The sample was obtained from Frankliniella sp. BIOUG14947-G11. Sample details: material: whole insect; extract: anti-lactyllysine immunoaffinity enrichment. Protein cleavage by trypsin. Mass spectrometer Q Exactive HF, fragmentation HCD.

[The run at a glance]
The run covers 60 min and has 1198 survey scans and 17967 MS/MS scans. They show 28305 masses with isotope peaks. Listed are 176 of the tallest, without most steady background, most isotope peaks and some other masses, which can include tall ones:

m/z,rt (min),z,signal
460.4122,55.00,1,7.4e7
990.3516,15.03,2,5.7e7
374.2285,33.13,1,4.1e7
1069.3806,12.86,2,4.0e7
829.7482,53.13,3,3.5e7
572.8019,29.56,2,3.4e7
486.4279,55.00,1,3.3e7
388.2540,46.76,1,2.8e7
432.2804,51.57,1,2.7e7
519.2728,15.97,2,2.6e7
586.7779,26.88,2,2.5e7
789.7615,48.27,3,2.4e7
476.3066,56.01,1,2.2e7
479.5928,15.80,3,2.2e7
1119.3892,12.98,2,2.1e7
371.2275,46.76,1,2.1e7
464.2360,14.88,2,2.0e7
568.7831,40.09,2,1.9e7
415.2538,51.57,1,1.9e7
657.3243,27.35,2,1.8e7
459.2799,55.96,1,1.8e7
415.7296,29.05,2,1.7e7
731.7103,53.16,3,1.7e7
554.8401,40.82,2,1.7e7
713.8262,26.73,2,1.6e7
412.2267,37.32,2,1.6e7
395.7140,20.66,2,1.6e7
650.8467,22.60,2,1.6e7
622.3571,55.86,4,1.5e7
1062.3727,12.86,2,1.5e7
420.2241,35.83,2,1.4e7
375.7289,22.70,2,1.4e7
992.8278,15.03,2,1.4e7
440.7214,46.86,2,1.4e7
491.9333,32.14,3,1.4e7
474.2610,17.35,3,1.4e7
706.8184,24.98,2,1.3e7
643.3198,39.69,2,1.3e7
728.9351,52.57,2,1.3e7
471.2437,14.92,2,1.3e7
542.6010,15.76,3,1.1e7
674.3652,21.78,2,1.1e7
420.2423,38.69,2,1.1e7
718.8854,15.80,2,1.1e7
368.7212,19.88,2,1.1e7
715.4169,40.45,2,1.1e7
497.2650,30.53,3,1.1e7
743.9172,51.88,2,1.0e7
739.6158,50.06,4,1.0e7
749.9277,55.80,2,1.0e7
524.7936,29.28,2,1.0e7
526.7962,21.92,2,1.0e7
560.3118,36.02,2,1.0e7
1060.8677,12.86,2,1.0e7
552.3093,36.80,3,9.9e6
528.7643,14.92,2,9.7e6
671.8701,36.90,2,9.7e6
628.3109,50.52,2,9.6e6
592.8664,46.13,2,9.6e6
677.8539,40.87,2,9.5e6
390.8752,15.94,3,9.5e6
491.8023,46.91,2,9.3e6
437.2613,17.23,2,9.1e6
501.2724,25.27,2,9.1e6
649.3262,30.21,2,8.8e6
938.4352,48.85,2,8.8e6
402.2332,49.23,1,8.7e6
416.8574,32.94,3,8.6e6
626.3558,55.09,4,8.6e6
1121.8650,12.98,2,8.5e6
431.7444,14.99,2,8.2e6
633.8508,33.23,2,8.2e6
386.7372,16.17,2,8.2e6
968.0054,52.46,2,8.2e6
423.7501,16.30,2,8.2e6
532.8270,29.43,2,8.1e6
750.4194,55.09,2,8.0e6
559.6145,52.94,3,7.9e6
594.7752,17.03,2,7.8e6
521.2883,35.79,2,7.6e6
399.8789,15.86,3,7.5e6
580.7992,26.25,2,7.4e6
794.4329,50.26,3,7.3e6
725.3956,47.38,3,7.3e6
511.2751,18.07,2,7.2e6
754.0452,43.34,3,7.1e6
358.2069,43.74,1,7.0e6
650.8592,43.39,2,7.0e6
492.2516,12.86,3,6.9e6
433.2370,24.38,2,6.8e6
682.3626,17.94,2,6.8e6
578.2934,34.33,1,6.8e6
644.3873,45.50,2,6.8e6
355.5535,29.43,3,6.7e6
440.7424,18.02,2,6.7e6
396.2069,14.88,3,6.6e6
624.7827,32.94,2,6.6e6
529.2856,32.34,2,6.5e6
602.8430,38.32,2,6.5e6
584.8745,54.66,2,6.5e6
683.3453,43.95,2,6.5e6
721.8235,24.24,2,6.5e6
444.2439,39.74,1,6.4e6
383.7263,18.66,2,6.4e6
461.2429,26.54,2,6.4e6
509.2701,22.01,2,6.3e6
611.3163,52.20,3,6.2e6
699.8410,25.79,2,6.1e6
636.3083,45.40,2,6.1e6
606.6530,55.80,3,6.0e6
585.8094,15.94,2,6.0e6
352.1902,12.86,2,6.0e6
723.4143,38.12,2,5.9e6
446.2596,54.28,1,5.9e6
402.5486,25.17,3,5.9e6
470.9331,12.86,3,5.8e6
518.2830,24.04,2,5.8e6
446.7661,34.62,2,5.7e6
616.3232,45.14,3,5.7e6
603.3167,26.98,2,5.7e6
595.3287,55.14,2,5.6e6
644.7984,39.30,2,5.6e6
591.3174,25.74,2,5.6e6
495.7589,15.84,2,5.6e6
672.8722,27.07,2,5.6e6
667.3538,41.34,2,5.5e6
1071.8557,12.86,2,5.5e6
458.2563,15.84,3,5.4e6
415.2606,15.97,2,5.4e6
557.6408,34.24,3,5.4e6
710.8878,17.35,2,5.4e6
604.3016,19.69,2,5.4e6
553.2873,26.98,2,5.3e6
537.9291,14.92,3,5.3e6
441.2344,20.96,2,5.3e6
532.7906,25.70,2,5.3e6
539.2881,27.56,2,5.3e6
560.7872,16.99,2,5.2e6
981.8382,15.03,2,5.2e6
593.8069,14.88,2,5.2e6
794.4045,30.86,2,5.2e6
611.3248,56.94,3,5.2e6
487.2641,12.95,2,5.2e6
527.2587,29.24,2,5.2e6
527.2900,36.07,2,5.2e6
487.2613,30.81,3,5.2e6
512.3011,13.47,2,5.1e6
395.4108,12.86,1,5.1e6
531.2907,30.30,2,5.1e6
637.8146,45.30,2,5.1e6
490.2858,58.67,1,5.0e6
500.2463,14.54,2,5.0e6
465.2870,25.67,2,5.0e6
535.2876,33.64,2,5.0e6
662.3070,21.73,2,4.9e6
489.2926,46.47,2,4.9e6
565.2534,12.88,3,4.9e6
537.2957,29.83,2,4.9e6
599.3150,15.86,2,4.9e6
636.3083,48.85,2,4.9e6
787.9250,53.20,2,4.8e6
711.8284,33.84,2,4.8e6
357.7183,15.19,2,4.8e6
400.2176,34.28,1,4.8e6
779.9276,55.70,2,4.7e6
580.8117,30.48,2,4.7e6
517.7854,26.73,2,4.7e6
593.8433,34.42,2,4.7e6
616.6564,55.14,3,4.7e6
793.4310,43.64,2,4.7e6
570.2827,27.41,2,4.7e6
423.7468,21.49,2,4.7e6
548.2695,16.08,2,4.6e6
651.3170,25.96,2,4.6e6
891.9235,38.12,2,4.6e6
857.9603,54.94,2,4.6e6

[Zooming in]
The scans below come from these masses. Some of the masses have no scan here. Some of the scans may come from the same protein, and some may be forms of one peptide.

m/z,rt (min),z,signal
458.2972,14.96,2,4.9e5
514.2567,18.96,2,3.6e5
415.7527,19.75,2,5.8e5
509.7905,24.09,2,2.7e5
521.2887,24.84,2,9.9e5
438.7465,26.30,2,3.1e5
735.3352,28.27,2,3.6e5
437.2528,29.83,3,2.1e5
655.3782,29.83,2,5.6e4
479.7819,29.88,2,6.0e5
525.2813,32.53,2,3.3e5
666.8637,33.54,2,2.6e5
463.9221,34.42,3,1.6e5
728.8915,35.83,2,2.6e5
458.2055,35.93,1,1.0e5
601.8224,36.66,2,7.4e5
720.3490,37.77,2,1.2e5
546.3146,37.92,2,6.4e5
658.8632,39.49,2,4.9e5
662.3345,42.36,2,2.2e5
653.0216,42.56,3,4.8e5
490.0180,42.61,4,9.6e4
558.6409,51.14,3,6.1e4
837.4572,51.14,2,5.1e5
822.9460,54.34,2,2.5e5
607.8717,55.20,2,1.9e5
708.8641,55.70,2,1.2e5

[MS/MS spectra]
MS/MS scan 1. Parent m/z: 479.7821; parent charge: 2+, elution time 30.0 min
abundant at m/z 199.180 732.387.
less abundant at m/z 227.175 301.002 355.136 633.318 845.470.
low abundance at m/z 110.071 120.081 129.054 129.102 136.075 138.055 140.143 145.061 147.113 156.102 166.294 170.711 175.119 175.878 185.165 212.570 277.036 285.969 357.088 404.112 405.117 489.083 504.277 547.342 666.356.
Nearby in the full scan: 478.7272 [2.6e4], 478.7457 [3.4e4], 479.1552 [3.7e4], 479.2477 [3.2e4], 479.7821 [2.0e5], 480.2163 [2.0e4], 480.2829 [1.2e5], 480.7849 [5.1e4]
Fragment assignments:
* 175.12 = y1
* 504.28 = y3
* 633.32 = y4
* 732.39 = y5
* 845.47 = y6
* 227.18 = b2
* 199.18 = a2
Possible sequences:
* LLVEK[Lactyl]ER (confidence 90%)
From: Heat shock protein 83 (I6YMY2, Frankliniella occidentalis)

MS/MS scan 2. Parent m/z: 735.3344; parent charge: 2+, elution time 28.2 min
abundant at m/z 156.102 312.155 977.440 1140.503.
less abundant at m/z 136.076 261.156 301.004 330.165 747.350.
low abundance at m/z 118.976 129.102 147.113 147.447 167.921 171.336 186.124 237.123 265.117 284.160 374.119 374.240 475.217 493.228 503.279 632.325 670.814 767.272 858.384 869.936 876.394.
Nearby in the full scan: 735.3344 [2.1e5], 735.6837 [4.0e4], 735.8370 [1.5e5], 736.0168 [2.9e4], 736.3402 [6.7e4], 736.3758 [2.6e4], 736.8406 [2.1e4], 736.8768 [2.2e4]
Fragment assignments:
* 147.11 = y1
* 261.16 = y2
* 374.24 = y3
* 503.28 = y4
* 632.33 = y5
* 747.35 = y6
* 876.39 = y7
* 977.44 = y8
* 1140.50 = y9
* 670.81 = y10^2+
* 330.17 = b2
* 493.23 = b3
* 129.10 = y1-18
* 858.38 = y7-18
* 312.16 = b2-18
* 475.22 = b3-18
* 237.12 = int YT-28
* 265.12 = int YT
* 374.12 = int EDE
* 136.08 = imm Y
Possible sequences:
* EK[Lactyl]YTEDEELNK (confidence 90%)
From: Heat shock protein 83 (I6YMY2, Frankliniella occidentalis)

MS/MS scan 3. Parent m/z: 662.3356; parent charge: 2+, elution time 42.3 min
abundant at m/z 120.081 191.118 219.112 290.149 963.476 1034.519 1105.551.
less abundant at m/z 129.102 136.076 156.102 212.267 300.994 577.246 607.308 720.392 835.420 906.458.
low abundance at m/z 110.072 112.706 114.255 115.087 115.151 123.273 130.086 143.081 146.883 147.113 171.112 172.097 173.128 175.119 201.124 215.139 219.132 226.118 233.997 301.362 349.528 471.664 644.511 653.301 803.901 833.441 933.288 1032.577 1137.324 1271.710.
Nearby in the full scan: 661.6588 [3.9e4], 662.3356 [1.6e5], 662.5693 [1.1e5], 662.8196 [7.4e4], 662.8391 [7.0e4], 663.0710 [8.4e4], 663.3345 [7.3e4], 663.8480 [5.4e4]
Fragment assignments:
* 147.11 = y1
* 607.31 = y4
* 720.39 = y5
* 835.42 = y6
* 906.46 = y7
* 963.48 = y8
* 1034.52 = y9
* 1105.55 = y10
* 219.11 = b2
* 290.15 = b3
* 129.10 = y1-18
* 130.09 = y1-17
* 191.12 = a2
* 115.09 = int AA-28
* 143.08 = int AA
* 120.08 = imm F
Possible sequences:
* AFAAGADIK[Lactyl]EMK (confidence 90%)
From: Probable enoyl-CoA hydratase, mitochondrial (LOC113205409, A0A6J1S713, Frankliniella occidentalis)

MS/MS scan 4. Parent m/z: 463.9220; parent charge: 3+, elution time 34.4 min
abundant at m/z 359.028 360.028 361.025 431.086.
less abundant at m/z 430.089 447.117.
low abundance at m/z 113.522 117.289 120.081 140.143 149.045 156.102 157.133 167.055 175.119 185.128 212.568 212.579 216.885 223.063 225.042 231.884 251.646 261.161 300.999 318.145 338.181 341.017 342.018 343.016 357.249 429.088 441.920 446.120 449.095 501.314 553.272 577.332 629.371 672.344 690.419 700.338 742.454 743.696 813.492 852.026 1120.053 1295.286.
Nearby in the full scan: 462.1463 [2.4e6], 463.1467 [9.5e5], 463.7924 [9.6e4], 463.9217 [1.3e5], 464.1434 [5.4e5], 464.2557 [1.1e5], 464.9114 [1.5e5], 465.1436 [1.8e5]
Fragment assignments:
* 357.25 = y3
* 577.33 = y5
* 690.42 = y6
* 338.18 = b2
* 553.27 = b4
* 700.34 = b5
* 672.34 = a5
* 120.08 = imm F
Possible sequences:
* K[Lactyl]HSQFIGYPIK (confidence 40%)
From: Heat shock protein 83 (I6YMY2, Frankliniella occidentalis), if the peptide is right

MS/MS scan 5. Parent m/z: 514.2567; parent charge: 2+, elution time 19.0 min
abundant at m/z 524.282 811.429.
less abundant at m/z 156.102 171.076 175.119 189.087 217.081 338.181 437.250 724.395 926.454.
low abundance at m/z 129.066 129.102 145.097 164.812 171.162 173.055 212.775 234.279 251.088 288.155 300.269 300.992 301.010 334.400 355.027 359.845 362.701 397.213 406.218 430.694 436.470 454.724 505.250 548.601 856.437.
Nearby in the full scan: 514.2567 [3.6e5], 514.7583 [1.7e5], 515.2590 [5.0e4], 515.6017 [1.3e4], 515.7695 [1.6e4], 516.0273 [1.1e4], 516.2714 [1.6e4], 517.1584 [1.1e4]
Fragment assignments:
* 175.12 = y1
* 338.18 = y2
* 437.25 = y3
* 524.28 = y4
* 724.40 = y5
* 362.70 = y5^2+
* 811.43 = y6
* 406.22 = y6^2+
* 926.45 = y7
* 217.08 = b2
* 397.21 = y6-18^2+
* 454.72 = y7-18^2+
* 189.09 = a2
* 505.25 = precursor-18^2+
* 288.16 = int SK[Lactyl]
Possible sequences:
* TDSK[Lactyl]SVYR (confidence 90%)
From: Alpha-crystallin B chain isoform X2 (LOC113212998, A0A6J1T270, Frankliniella occidentalis)

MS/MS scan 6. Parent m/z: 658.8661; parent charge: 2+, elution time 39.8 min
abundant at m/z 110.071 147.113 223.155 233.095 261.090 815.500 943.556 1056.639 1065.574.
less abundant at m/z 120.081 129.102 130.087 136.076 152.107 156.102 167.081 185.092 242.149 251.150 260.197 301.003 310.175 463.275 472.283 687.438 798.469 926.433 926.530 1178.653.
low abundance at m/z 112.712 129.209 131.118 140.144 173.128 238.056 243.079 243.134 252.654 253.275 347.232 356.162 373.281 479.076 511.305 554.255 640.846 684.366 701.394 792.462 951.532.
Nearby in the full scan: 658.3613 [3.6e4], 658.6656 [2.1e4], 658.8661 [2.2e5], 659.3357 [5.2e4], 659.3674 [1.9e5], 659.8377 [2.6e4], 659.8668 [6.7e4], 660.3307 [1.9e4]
Fragment assignments:
* 147.11 = y1
* 260.20 = y2
* 373.28 = y3
* 687.44 = y5
* 815.50 = y6
* 943.56 = y7
* 472.28 = y7^2+
* 1056.64 = y8
* 261.09 = b2
* 129.10 = y1-18
* 130.09 = y1-17
* 798.47 = y6-17
* 926.53 = y7-17
* 243.08 = b2-18
* 356.16 = b3-18
* 926.43 = b7-18
* 233.10 = a2
* 242.15 = int LQ
Possible sequences:
* EMLQQNK[Lactyl]ILK (confidence 90%)
From: Heat shock protein 83 (I6YMY2, Frankliniella occidentalis)

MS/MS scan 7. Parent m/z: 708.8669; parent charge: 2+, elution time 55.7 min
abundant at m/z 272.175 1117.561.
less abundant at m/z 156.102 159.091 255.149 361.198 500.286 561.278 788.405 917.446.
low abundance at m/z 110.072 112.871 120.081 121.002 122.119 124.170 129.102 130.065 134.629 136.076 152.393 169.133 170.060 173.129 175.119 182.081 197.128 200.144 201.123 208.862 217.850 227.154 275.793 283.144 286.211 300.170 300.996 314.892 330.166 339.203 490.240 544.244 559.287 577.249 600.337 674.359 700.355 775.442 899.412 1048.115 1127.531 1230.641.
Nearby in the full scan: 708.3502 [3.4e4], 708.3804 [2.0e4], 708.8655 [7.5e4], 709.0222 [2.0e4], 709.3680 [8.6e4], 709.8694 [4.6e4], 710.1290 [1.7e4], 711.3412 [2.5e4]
Fragment assignments:
* 175.12 = y1
* 361.20 = y2
* 490.24 = y3
* 561.28 = y4
* 674.36 = y5
* 788.41 = y6
* 917.45 = y7
* 1117.56 = y8
* 559.29 = y8^2+
* 1230.64 = y9
* 300.17 = b2
* 500.29 = b3
* 272.18 = a2
* 700.36 = precursor-17^2+
* 330.17 = int K[Lactyl]E
* 159.09 = imm W
Possible sequences:
* WIK[Lactyl]ENIAEWR (confidence 90%)
From: ribose-phosphate diphosphokinase (LOC113209888, A0A6J1SYA9, Frankliniella occidentalis)

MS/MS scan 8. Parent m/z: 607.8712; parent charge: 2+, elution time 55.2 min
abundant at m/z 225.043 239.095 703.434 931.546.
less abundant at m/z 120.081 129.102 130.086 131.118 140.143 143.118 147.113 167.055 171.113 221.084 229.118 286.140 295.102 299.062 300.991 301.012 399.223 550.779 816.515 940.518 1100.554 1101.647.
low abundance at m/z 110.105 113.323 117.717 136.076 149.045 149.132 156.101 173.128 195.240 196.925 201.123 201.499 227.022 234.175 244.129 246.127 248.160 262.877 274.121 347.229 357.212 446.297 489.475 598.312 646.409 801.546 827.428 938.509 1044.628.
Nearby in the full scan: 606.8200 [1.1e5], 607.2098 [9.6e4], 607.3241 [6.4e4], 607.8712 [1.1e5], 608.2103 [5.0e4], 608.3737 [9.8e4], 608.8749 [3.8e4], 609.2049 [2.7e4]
Fragment assignments:
* 147.11 = y1
* 248.16 = y2
* 347.23 = y3
* 446.30 = y4
* 646.41 = y5
* 703.43 = y6
* 816.52 = y7
* 931.55 = y8
* 1044.63 = y9
* 1101.65 = y10
* 171.11 = b2
* 399.22 = b4
* 129.10 = y1-18
* 130.09 = y1-17
* 143.12 = a2
* 286.14 = int GID
* 357.21 = int GK[Lactyl]V
Possible sequences:
* LGIDLGK[Lactyl]VVTK (confidence 90%)
From: ribose-phosphate diphosphokinase (LOC113209888, A0A6J1SYA9, Frankliniella occidentalis)

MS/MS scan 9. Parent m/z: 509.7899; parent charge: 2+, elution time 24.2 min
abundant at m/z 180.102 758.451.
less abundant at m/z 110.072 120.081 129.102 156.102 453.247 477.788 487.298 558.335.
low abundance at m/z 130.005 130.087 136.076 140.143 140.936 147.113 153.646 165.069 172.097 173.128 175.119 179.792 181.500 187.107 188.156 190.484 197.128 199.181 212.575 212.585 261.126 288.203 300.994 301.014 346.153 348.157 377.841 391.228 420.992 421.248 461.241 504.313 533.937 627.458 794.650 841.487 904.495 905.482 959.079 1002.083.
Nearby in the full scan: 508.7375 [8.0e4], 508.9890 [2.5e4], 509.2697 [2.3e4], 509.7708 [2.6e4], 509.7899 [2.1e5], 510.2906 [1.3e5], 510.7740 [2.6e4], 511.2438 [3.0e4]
Fragment assignments:
* 175.12 = y1
* 288.20 = y2
* 487.30 = y4
* 558.34 = y5
* 758.45 = y6
* 905.48 = y7
* 453.25 = y7^2+
* 261.13 = b2
* 461.24 = b3
* 841.49 = y7-64
* 421.25 = y7-64^2+
* 197.13 = b2-64
* 477.79 = precursor-64^2+
Possible sequences:
* IM[Oxidation]K[Lactyl]AQALR (confidence 90%)
From: Heat shock protein 83 (I6YMY2, Frankliniella occidentalis)

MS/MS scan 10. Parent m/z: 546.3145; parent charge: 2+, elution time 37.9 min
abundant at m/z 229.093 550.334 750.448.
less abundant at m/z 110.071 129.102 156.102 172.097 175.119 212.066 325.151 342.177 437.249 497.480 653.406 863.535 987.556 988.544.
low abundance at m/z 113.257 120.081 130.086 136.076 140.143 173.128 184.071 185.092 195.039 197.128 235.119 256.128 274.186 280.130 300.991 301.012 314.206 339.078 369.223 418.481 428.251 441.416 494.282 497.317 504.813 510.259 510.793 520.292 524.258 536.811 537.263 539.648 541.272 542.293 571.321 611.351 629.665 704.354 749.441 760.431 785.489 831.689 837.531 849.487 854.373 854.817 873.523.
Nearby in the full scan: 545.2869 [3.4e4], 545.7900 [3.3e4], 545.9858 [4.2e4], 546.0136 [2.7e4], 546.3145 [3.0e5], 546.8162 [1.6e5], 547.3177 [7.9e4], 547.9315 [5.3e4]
Fragment assignments:
* 175.12 = y1
* 274.19 = y2
* 437.25 = y3
* 550.33 = y4
* 750.45 = y5
* 863.54 = y6
* 229.09 = b2
* 342.18 = b3
* 542.29 = b4
* 212.07 = b2-17
* 325.15 = b3-17
* 314.21 = int IK[Lactyl]
* 428.25 = int NIK[Lactyl]
* 136.08 = imm Y
Possible sequences:
* NNIK[Lactyl]LYVR (confidence 90%)
From: Heat shock protein 83 (I6YMY2, Frankliniella occidentalis)

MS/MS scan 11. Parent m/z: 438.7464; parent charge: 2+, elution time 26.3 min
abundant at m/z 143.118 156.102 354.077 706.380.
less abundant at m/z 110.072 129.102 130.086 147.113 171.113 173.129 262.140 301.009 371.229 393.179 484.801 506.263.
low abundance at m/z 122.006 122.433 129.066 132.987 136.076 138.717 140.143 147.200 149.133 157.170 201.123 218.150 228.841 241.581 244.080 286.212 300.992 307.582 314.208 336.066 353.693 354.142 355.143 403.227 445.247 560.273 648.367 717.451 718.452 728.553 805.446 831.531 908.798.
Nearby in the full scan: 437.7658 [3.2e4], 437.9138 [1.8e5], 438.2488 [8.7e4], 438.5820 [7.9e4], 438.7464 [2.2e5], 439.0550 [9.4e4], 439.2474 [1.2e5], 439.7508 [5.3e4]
Fragment assignments:
* 147.11 = y1
* 262.14 = y2
* 393.18 = y3
* 506.26 = y4
* 706.38 = y5
* 353.69 = y5^2+
* 805.45 = y6
* 403.23 = y6^2+
* 171.11 = b2
* 371.23 = b3
* 129.10 = y1-18
* 130.09 = y1-17
* 143.12 = a2
* 286.21 = int K[Lactyl]L-28
* 314.21 = int K[Lactyl]L
* 445.25 = int K[Lactyl]LM
* 560.27 = int K[Lactyl]LMD
Possible sequences:
* AVK[Lactyl]LMDK (confidence 90%)
From: Probable enoyl-CoA hydratase, mitochondrial (LOC113205409, A0A6J1S713, Frankliniella occidentalis)

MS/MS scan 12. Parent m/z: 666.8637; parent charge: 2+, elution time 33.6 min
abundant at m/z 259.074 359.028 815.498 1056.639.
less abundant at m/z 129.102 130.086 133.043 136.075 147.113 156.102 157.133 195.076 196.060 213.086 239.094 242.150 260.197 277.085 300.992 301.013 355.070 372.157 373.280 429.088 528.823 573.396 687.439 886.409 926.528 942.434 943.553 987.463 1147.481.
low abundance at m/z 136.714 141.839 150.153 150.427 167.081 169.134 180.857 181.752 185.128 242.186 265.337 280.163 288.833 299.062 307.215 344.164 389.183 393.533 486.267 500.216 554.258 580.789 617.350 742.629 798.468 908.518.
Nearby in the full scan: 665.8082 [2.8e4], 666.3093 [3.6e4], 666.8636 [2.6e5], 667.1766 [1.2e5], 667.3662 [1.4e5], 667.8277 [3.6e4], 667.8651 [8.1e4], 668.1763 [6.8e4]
Against scan 6, the neutral mass is about 16.00 Da heavier. Recurring here: that scan's y1, y2, y3, y5, y6, y7 and y8. Moved by the same mass: scan 6's b2 to 277.09.
Fragment assignments:
* 147.11 = y1
* 260.20 = y2
* 373.28 = y3
* 573.40 = y4
* 687.44 = y5
* 815.50 = y6
* 943.55 = y7
* 1056.64 = y8
* 528.82 = y8^2+
* 277.09 = b2
* 129.10 = y1-18
* 130.09 = y1-17
* 242.19 = y2-18
* 798.47 = y6-17
* 926.53 = y7-17
* 213.09 = b2-64
* 259.07 = b2-18
* 372.16 = b3-18
* 500.22 = b4-18
* 942.43 = b7-18
* 242.15 = int LQ
* 389.18 = int M[Oxidation]LQ
Possible sequences:
* EM[Oxidation]LQQNK[Lactyl]ILK (confidence 90%)
From: Heat shock protein 83 (I6YMY2, Frankliniella occidentalis)

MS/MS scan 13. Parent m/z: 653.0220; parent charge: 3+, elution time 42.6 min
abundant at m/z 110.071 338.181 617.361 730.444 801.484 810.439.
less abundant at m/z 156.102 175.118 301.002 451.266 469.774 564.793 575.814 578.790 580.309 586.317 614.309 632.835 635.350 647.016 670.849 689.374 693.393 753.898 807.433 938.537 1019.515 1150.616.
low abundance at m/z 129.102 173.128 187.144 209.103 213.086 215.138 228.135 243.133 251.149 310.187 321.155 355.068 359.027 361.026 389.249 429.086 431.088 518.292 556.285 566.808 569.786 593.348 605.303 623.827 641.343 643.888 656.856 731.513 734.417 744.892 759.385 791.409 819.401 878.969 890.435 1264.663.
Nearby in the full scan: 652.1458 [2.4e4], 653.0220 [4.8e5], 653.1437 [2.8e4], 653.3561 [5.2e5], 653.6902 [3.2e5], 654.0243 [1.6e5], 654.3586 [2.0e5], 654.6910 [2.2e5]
Fragment assignments:
* 175.12 = y1
* 389.25 = y3
* 518.29 = y4
* 617.36 = y5
* 730.44 = y6
* 801.48 = y7
* 938.54 = y8
* 469.77 = y8^2+
* 1150.62 = y10
* 575.81 = y10^2+
* 1264.66 = y11
* 632.84 = y11^2+
* 689.37 = y12^2+
* 753.90 = y13^2+
* 810.44 = y14^2+
* 878.97 = y15^2+
* 586.32 = y15^3+
* 338.18 = b2
* 451.27 = b3
* 580.31 = b4
* 693.39 = b5
* 807.43 = b6
* 1019.52 = b8
* 578.79 = b9^2+
* 614.31 = b10^2+
* 670.85 = b11^2+
* 566.81 = y10-18^2+
* 623.83 = y11-18^2+
* 744.89 = y13-18^2+
* 321.16 = b2-17
* 569.79 = b9-18^2+
* 605.30 = b10-18^2+
* 173.13 = a1
* 310.19 = a2
* 647.02 = precursor-18^3+
* 187.14 = int TL-28
* 209.10 = int HA
* 213.09 = int PD
* 215.14 = int TL
* 228.14 = int IN
* 243.13 = int LE
* 251.15 = int HL
* 110.07 = imm H
Possible sequences:
* K[Lactyl]HLEINPDHAIVETLR (confidence 90%)
From: Heat shock protein 83 (I6YMY2, Frankliniella occidentalis)

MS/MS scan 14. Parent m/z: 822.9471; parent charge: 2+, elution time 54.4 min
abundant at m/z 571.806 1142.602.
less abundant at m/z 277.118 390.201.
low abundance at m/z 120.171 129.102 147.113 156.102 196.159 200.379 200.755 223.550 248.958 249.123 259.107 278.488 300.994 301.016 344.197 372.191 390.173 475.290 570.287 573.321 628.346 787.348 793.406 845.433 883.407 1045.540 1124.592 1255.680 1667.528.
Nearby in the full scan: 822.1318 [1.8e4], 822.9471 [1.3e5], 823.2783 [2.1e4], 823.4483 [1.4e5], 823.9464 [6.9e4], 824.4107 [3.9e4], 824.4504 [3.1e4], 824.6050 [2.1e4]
Fragment assignments:
* 147.11 = y1
* 573.32 = y5
* 845.43 = y8
* 1045.54 = y9
* 1142.60 = y10
* 571.81 = y10^2+
* 1255.68 = y11
* 628.35 = y11^2+
* 277.12 = b2
* 390.20 = b3
* 129.10 = y1-18
* 1124.59 = y10-18
* 259.11 = b2-18
* 372.19 = b3-18
* 249.12 = a2
* 570.29 = int PK[Lactyl]GTN
Possible sequences:
* EFLLPK[Lactyl]GTNPESIK (confidence 90%)
From: Alpha-crystallin B chain isoform X2 (LOC113212998, A0A6J1T270, Frankliniella occidentalis)

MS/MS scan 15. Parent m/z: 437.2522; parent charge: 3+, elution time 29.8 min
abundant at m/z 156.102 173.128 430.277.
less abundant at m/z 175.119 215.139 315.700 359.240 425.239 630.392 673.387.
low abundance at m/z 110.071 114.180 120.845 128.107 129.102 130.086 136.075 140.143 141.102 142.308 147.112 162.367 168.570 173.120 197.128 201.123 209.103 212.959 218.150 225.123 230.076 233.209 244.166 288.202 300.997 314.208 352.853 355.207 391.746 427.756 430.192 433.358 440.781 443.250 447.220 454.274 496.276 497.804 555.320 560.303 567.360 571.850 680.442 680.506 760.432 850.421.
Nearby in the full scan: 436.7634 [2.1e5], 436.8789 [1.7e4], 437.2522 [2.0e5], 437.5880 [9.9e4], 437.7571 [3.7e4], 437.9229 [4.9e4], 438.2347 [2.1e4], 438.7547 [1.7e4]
Fragment assignments:
* 147.11 = y1
* 218.15 = y2
* 355.21 = y3
* 454.27 = y4
* 567.36 = y5
* 680.44 = y6
* 440.78 = y7^2+
* 497.80 = y8^2+
* 555.32 = y9^2+
* 201.12 = b2
* 430.19 = b4
* 129.10 = y1-18
* 130.09 = y1-17
* 173.13 = a2
* 110.07 = imm H
Possible sequences:
* TVDNK[Lactyl]LLVHAK (confidence 90%)
From: Alpha-crystallin B chain isoform X2 (LOC113212998, A0A6J1T270, Frankliniella occidentalis)

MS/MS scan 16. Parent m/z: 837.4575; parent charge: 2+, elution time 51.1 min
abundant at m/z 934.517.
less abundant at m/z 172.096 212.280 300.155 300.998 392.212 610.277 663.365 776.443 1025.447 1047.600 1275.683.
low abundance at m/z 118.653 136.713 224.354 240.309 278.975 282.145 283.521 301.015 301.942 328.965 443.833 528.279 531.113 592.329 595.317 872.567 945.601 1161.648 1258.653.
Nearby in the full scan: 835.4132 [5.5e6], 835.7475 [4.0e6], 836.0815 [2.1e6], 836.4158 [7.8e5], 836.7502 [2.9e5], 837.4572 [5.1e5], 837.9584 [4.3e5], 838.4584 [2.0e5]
Fragment assignments:
* 392.21 = y4
* 592.33 = y5
* 663.37 = y6
* 776.44 = y7
* 934.52 = y9
* 1047.60 = y10
* 1161.65 = y11
* 1275.68 = y12
* 300.16 = b3
* 1258.65 = y12-17
* 282.15 = b3-18
* 610.28 = b6-17
Possible sequences:
* ADLVNNLGTIAK[Lactyl]SGTK (confidence 90%)
From: Heat shock protein 83 (I6YMY2, Frankliniella occidentalis)

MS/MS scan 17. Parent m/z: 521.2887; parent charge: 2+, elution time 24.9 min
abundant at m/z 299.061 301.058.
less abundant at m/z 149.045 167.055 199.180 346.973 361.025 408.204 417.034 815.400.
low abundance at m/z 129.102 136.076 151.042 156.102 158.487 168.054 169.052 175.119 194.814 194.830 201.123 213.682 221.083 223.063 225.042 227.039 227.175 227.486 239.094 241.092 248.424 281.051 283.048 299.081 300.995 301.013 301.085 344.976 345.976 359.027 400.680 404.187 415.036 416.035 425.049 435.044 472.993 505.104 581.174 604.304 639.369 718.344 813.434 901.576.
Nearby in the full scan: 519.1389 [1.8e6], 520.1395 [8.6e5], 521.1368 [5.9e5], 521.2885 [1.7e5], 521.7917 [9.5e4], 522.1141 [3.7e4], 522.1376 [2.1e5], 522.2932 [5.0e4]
Fragment assignments:
* 175.12 = y1
* 404.19 = y3
* 604.30 = y4
* 718.34 = y5
* 815.40 = y6
* 408.20 = y6^2+
* 227.18 = b2
* 199.18 = a2
Possible sequences:
* LIPNK[Lactyl]NDR (confidence 90%)
From: Heat shock protein 83 (I6YMY2, Frankliniella occidentalis)

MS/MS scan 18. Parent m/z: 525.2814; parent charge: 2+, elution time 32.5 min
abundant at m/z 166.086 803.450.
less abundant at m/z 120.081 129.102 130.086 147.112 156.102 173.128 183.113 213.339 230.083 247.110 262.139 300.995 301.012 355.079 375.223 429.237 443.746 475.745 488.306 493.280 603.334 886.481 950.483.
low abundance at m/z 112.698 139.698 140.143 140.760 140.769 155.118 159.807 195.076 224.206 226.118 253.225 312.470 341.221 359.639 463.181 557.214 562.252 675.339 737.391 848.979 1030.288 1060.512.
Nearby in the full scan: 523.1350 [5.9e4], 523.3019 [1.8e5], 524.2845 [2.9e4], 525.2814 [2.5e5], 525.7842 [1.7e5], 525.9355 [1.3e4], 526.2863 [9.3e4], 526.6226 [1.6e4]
Fragment assignments:
* 147.11 = y1
* 262.14 = y2
* 375.22 = y3
* 488.31 = y4
* 603.33 = y5
* 803.45 = y6
* 950.48 = y7
* 475.75 = y7^2+
* 247.11 = b2
* 562.25 = b4
* 675.34 = b5
* 129.10 = y1-18
* 130.09 = y1-17
* 886.48 = y7-64
* 443.75 = y7-64^2+
* 183.11 = b2-64
* 493.28 = precursor-64^2+
* 429.24 = int K[Lactyl]DI
* 463.18 = int M[Oxidation]K[Lactyl]D
Possible sequences:
* VM[Oxidation]K[Lactyl]DILDK (confidence 90%)
From: Heat shock protein 83 (I6YMY2, Frankliniella occidentalis)

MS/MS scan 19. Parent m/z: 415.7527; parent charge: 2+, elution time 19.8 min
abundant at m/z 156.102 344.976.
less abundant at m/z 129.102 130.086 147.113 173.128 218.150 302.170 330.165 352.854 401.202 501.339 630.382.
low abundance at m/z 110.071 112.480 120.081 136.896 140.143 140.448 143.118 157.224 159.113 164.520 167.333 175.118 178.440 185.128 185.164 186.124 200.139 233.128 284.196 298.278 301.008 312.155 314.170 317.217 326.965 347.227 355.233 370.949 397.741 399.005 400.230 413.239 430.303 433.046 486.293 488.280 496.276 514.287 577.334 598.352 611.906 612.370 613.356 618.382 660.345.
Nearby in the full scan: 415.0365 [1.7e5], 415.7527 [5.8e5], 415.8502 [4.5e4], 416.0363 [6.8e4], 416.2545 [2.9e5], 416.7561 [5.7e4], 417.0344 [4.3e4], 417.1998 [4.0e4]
Fragment assignments:
* 147.11 = y1
* 218.15 = y2
* 317.22 = y3
* 430.30 = y4
* 501.34 = y5
* 630.38 = y6
* 330.17 = b2
* 401.20 = b3
* 514.29 = b4
* 613.36 = b5
* 129.10 = y1-18
* 130.09 = y1-17
* 200.14 = y2-18
* 612.37 = y6-18
* 312.16 = b2-18
* 496.28 = b4-18
* 173.13 = a1
* 302.17 = a2
* 486.29 = a4
* 185.13 = int AL
* 284.20 = int ALV
* 314.17 = int EAL
* 355.23 = int ALVA
* 413.24 = int EALV
Possible sequences:
* K[Lactyl]EALVAK (confidence 90%)
From: Cuticle protein (KUF71_015210, A0AAE1HSX0, Frankliniella fusca)

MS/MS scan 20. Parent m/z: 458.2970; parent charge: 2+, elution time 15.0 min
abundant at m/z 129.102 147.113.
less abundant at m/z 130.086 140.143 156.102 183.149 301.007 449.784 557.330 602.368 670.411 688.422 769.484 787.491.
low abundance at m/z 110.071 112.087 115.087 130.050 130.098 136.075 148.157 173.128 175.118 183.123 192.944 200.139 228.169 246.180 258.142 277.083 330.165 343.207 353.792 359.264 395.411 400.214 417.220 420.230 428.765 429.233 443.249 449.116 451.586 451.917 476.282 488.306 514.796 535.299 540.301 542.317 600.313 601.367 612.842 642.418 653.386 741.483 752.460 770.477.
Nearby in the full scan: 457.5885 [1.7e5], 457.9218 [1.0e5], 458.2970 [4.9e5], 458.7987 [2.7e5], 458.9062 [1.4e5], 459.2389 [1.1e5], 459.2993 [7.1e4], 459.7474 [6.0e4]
Fragment assignments:
* 147.11 = y1
* 246.18 = y2
* 359.26 = y3
* 488.31 = y4
* 688.42 = y5
* 787.49 = y6
* 228.17 = b2
* 557.33 = b4
* 670.41 = b5
* 769.48 = b6
* 129.10 = y1-18
* 130.09 = y1-17
* 540.30 = b4-17
* 653.39 = b5-17
* 752.46 = b6-17
* 642.42 = a5
* 741.48 = a6
* 449.78 = precursor-17^2+
* 330.17 = int K[Lactyl]E
* 429.23 = int VK[Lactyl]E
* 443.25 = int K[Lactyl]EI
* 542.32 = int VK[Lactyl]EI
Possible sequences:
* KVK[Lactyl]EIVK (confidence 90%)
From: Heat shock protein 83 (I6YMY2, Frankliniella occidentalis)

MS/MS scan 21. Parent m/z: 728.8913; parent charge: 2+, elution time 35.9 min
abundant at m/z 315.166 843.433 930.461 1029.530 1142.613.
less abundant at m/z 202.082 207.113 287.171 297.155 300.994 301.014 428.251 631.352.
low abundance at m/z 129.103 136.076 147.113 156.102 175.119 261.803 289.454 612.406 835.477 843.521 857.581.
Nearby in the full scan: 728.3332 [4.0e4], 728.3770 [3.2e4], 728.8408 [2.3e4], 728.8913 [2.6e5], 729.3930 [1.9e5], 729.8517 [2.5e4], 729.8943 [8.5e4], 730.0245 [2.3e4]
Fragment assignments:
* 175.12 = y1
* 631.35 = y6
* 843.43 = y8
* 930.46 = y9
* 1029.53 = y10
* 1142.61 = y11
* 202.08 = b2
* 315.17 = b3
* 428.25 = b4
* 297.16 = b3-18
* 287.17 = a3
Possible sequences:
* NSIIVSPDAGGAK[Lactyl]R (confidence 85%)
From: ribose-phosphate diphosphokinase (LOC113209888, A0A6J1SYA9, Frankliniella occidentalis)

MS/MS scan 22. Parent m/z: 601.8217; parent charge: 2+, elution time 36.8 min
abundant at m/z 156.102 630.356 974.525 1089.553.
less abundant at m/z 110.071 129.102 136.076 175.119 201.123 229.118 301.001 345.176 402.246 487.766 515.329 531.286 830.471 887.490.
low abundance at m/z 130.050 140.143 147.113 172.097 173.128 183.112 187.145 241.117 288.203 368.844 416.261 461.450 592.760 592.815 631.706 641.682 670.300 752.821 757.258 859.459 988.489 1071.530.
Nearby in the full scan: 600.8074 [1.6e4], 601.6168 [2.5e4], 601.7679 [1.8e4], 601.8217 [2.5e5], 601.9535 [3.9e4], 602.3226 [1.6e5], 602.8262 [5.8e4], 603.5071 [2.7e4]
Fragment assignments:
* 175.12 = y1
* 288.20 = y2
* 402.25 = y3
* 515.33 = y4
* 630.36 = y5
* 830.47 = y6
* 887.49 = y7
* 974.53 = y8
* 487.77 = y8^2+
* 1089.55 = y9
* 229.12 = b2
* 670.30 = b6-18
* 201.12 = a2
* 592.82 = precursor-18^2+
* 345.18 = int SGK[Lactyl]
Possible sequences:
* LDSGK[Lactyl]DLNIR (confidence 90%)
From: Heat shock protein 83 (I6YMY2, Frankliniella occidentalis)

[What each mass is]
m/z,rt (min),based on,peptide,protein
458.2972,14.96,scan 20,KVK[Lactyl]EIVK,Heat shock protein 83 (I6YMY2)
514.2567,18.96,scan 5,TDSK[Lactyl]SVYR,Alpha-crystallin B chain isoform X2 (A0A6J1T270)
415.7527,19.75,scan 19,K[Lactyl]EALVAK,Cuticle protein (A0AAE1HSX0)
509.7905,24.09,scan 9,IM[Oxidation]K[Lactyl]AQALR,Heat shock protein 83 (I6YMY2)
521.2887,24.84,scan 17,LIPNK[Lactyl]NDR,Heat shock protein 83 (I6YMY2)
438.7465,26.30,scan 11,AVK[Lactyl]LMDK,"Probable enoyl-CoA hydratase, mitochondrial (A0A6J1S713)"
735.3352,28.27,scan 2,EK[Lactyl]YTEDEELNK,Heat shock protein 83 (I6YMY2)
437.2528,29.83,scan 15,TVDNK[Lactyl]LLVHAK,Alpha-crystallin B chain isoform X2 (A0A6J1T270)
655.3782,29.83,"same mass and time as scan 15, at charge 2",TVDNK[Lactyl]LLVHAK,Alpha-crystallin B chain isoform X2 (A0A6J1T270)
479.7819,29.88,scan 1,LLVEK[Lactyl]ER,Heat shock protein 83 (I6YMY2)
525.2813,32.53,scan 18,VM[Oxidation]K[Lactyl]DILDK,Heat shock protein 83 (I6YMY2)
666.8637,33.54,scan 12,EM[Oxidation]LQQNK[Lactyl]ILK,Heat shock protein 83 (I6YMY2)
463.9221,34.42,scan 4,K[Lactyl]HSQFIGYPIK (only a guess),"Heat shock protein 83 (I6YMY2), if the peptide is right"
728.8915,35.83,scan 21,NSIIVSPDAGGAK[Lactyl]R,ribose-phosphate diphosphokinase (A0A6J1SYA9)
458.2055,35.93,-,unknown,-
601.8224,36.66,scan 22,LDSGK[Lactyl]DLNIR,Heat shock protein 83 (I6YMY2)
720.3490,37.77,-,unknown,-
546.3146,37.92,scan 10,NNIK[Lactyl]LYVR,Heat shock protein 83 (I6YMY2)
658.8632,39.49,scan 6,EMLQQNK[Lactyl]ILK,Heat shock protein 83 (I6YMY2)
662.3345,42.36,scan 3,AFAAGADIK[Lactyl]EMK,"Probable enoyl-CoA hydratase, mitochondrial (A0A6J1S713)"
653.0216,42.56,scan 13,K[Lactyl]HLEINPDHAIVETLR,Heat shock protein 83 (I6YMY2)
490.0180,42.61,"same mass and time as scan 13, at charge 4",K[Lactyl]HLEINPDHAIVETLR,Heat shock protein 83 (I6YMY2)
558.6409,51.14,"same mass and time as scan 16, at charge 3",ADLVNNLGTIAK[Lactyl]SGTK,Heat shock protein 83 (I6YMY2)
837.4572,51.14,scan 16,ADLVNNLGTIAK[Lactyl]SGTK,Heat shock protein 83 (I6YMY2)
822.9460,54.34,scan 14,EFLLPK[Lactyl]GTNPESIK,Alpha-crystallin B chain isoform X2 (A0A6J1T270)
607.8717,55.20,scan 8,LGIDLGK[Lactyl]VVTK,ribose-phosphate diphosphokinase (A0A6J1SYA9)
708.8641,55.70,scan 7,WIK[Lactyl]ENIAEWR,ribose-phosphate diphosphokinase (A0A6J1SYA9)

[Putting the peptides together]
- Scans 1, 2, 6, 9, 10, 12, 13, 16, 17, 18, 20 and 22: 11 peptides of Heat shock protein 83 (I6YMY2, Frankliniella occidentalis). These scans cover residues 63-80, 94-109, 195-201, 213-219, 272-282, 349-356, 391-400, 564-571, 603-610 and 622-637 of its 722 residues. Scan 4 may belong here too.
- Scans 3 and 11: 2 peptides of Probable enoyl-CoA hydratase, mitochondrial (LOC113205409, A0A6J1S713, Frankliniella occidentalis). These scans cover residues 74-80 and 95-106 of its 292 residues.
- Scans 5, 14 and 15: 3 peptides of Alpha-crystallin B chain isoform X2 (LOC113212998, A0A6J1T270, Frankliniella occidentalis). These scans cover residues 173-183, 188-195 and 200-213 of its 244 residues.
- Scans 7, 8 and 21: 3 peptides of ribose-phosphate diphosphokinase (LOC113209888, A0A6J1SYA9, Frankliniella occidentalis). These scans cover residues 57-67 and 209-232 of its 373 residues.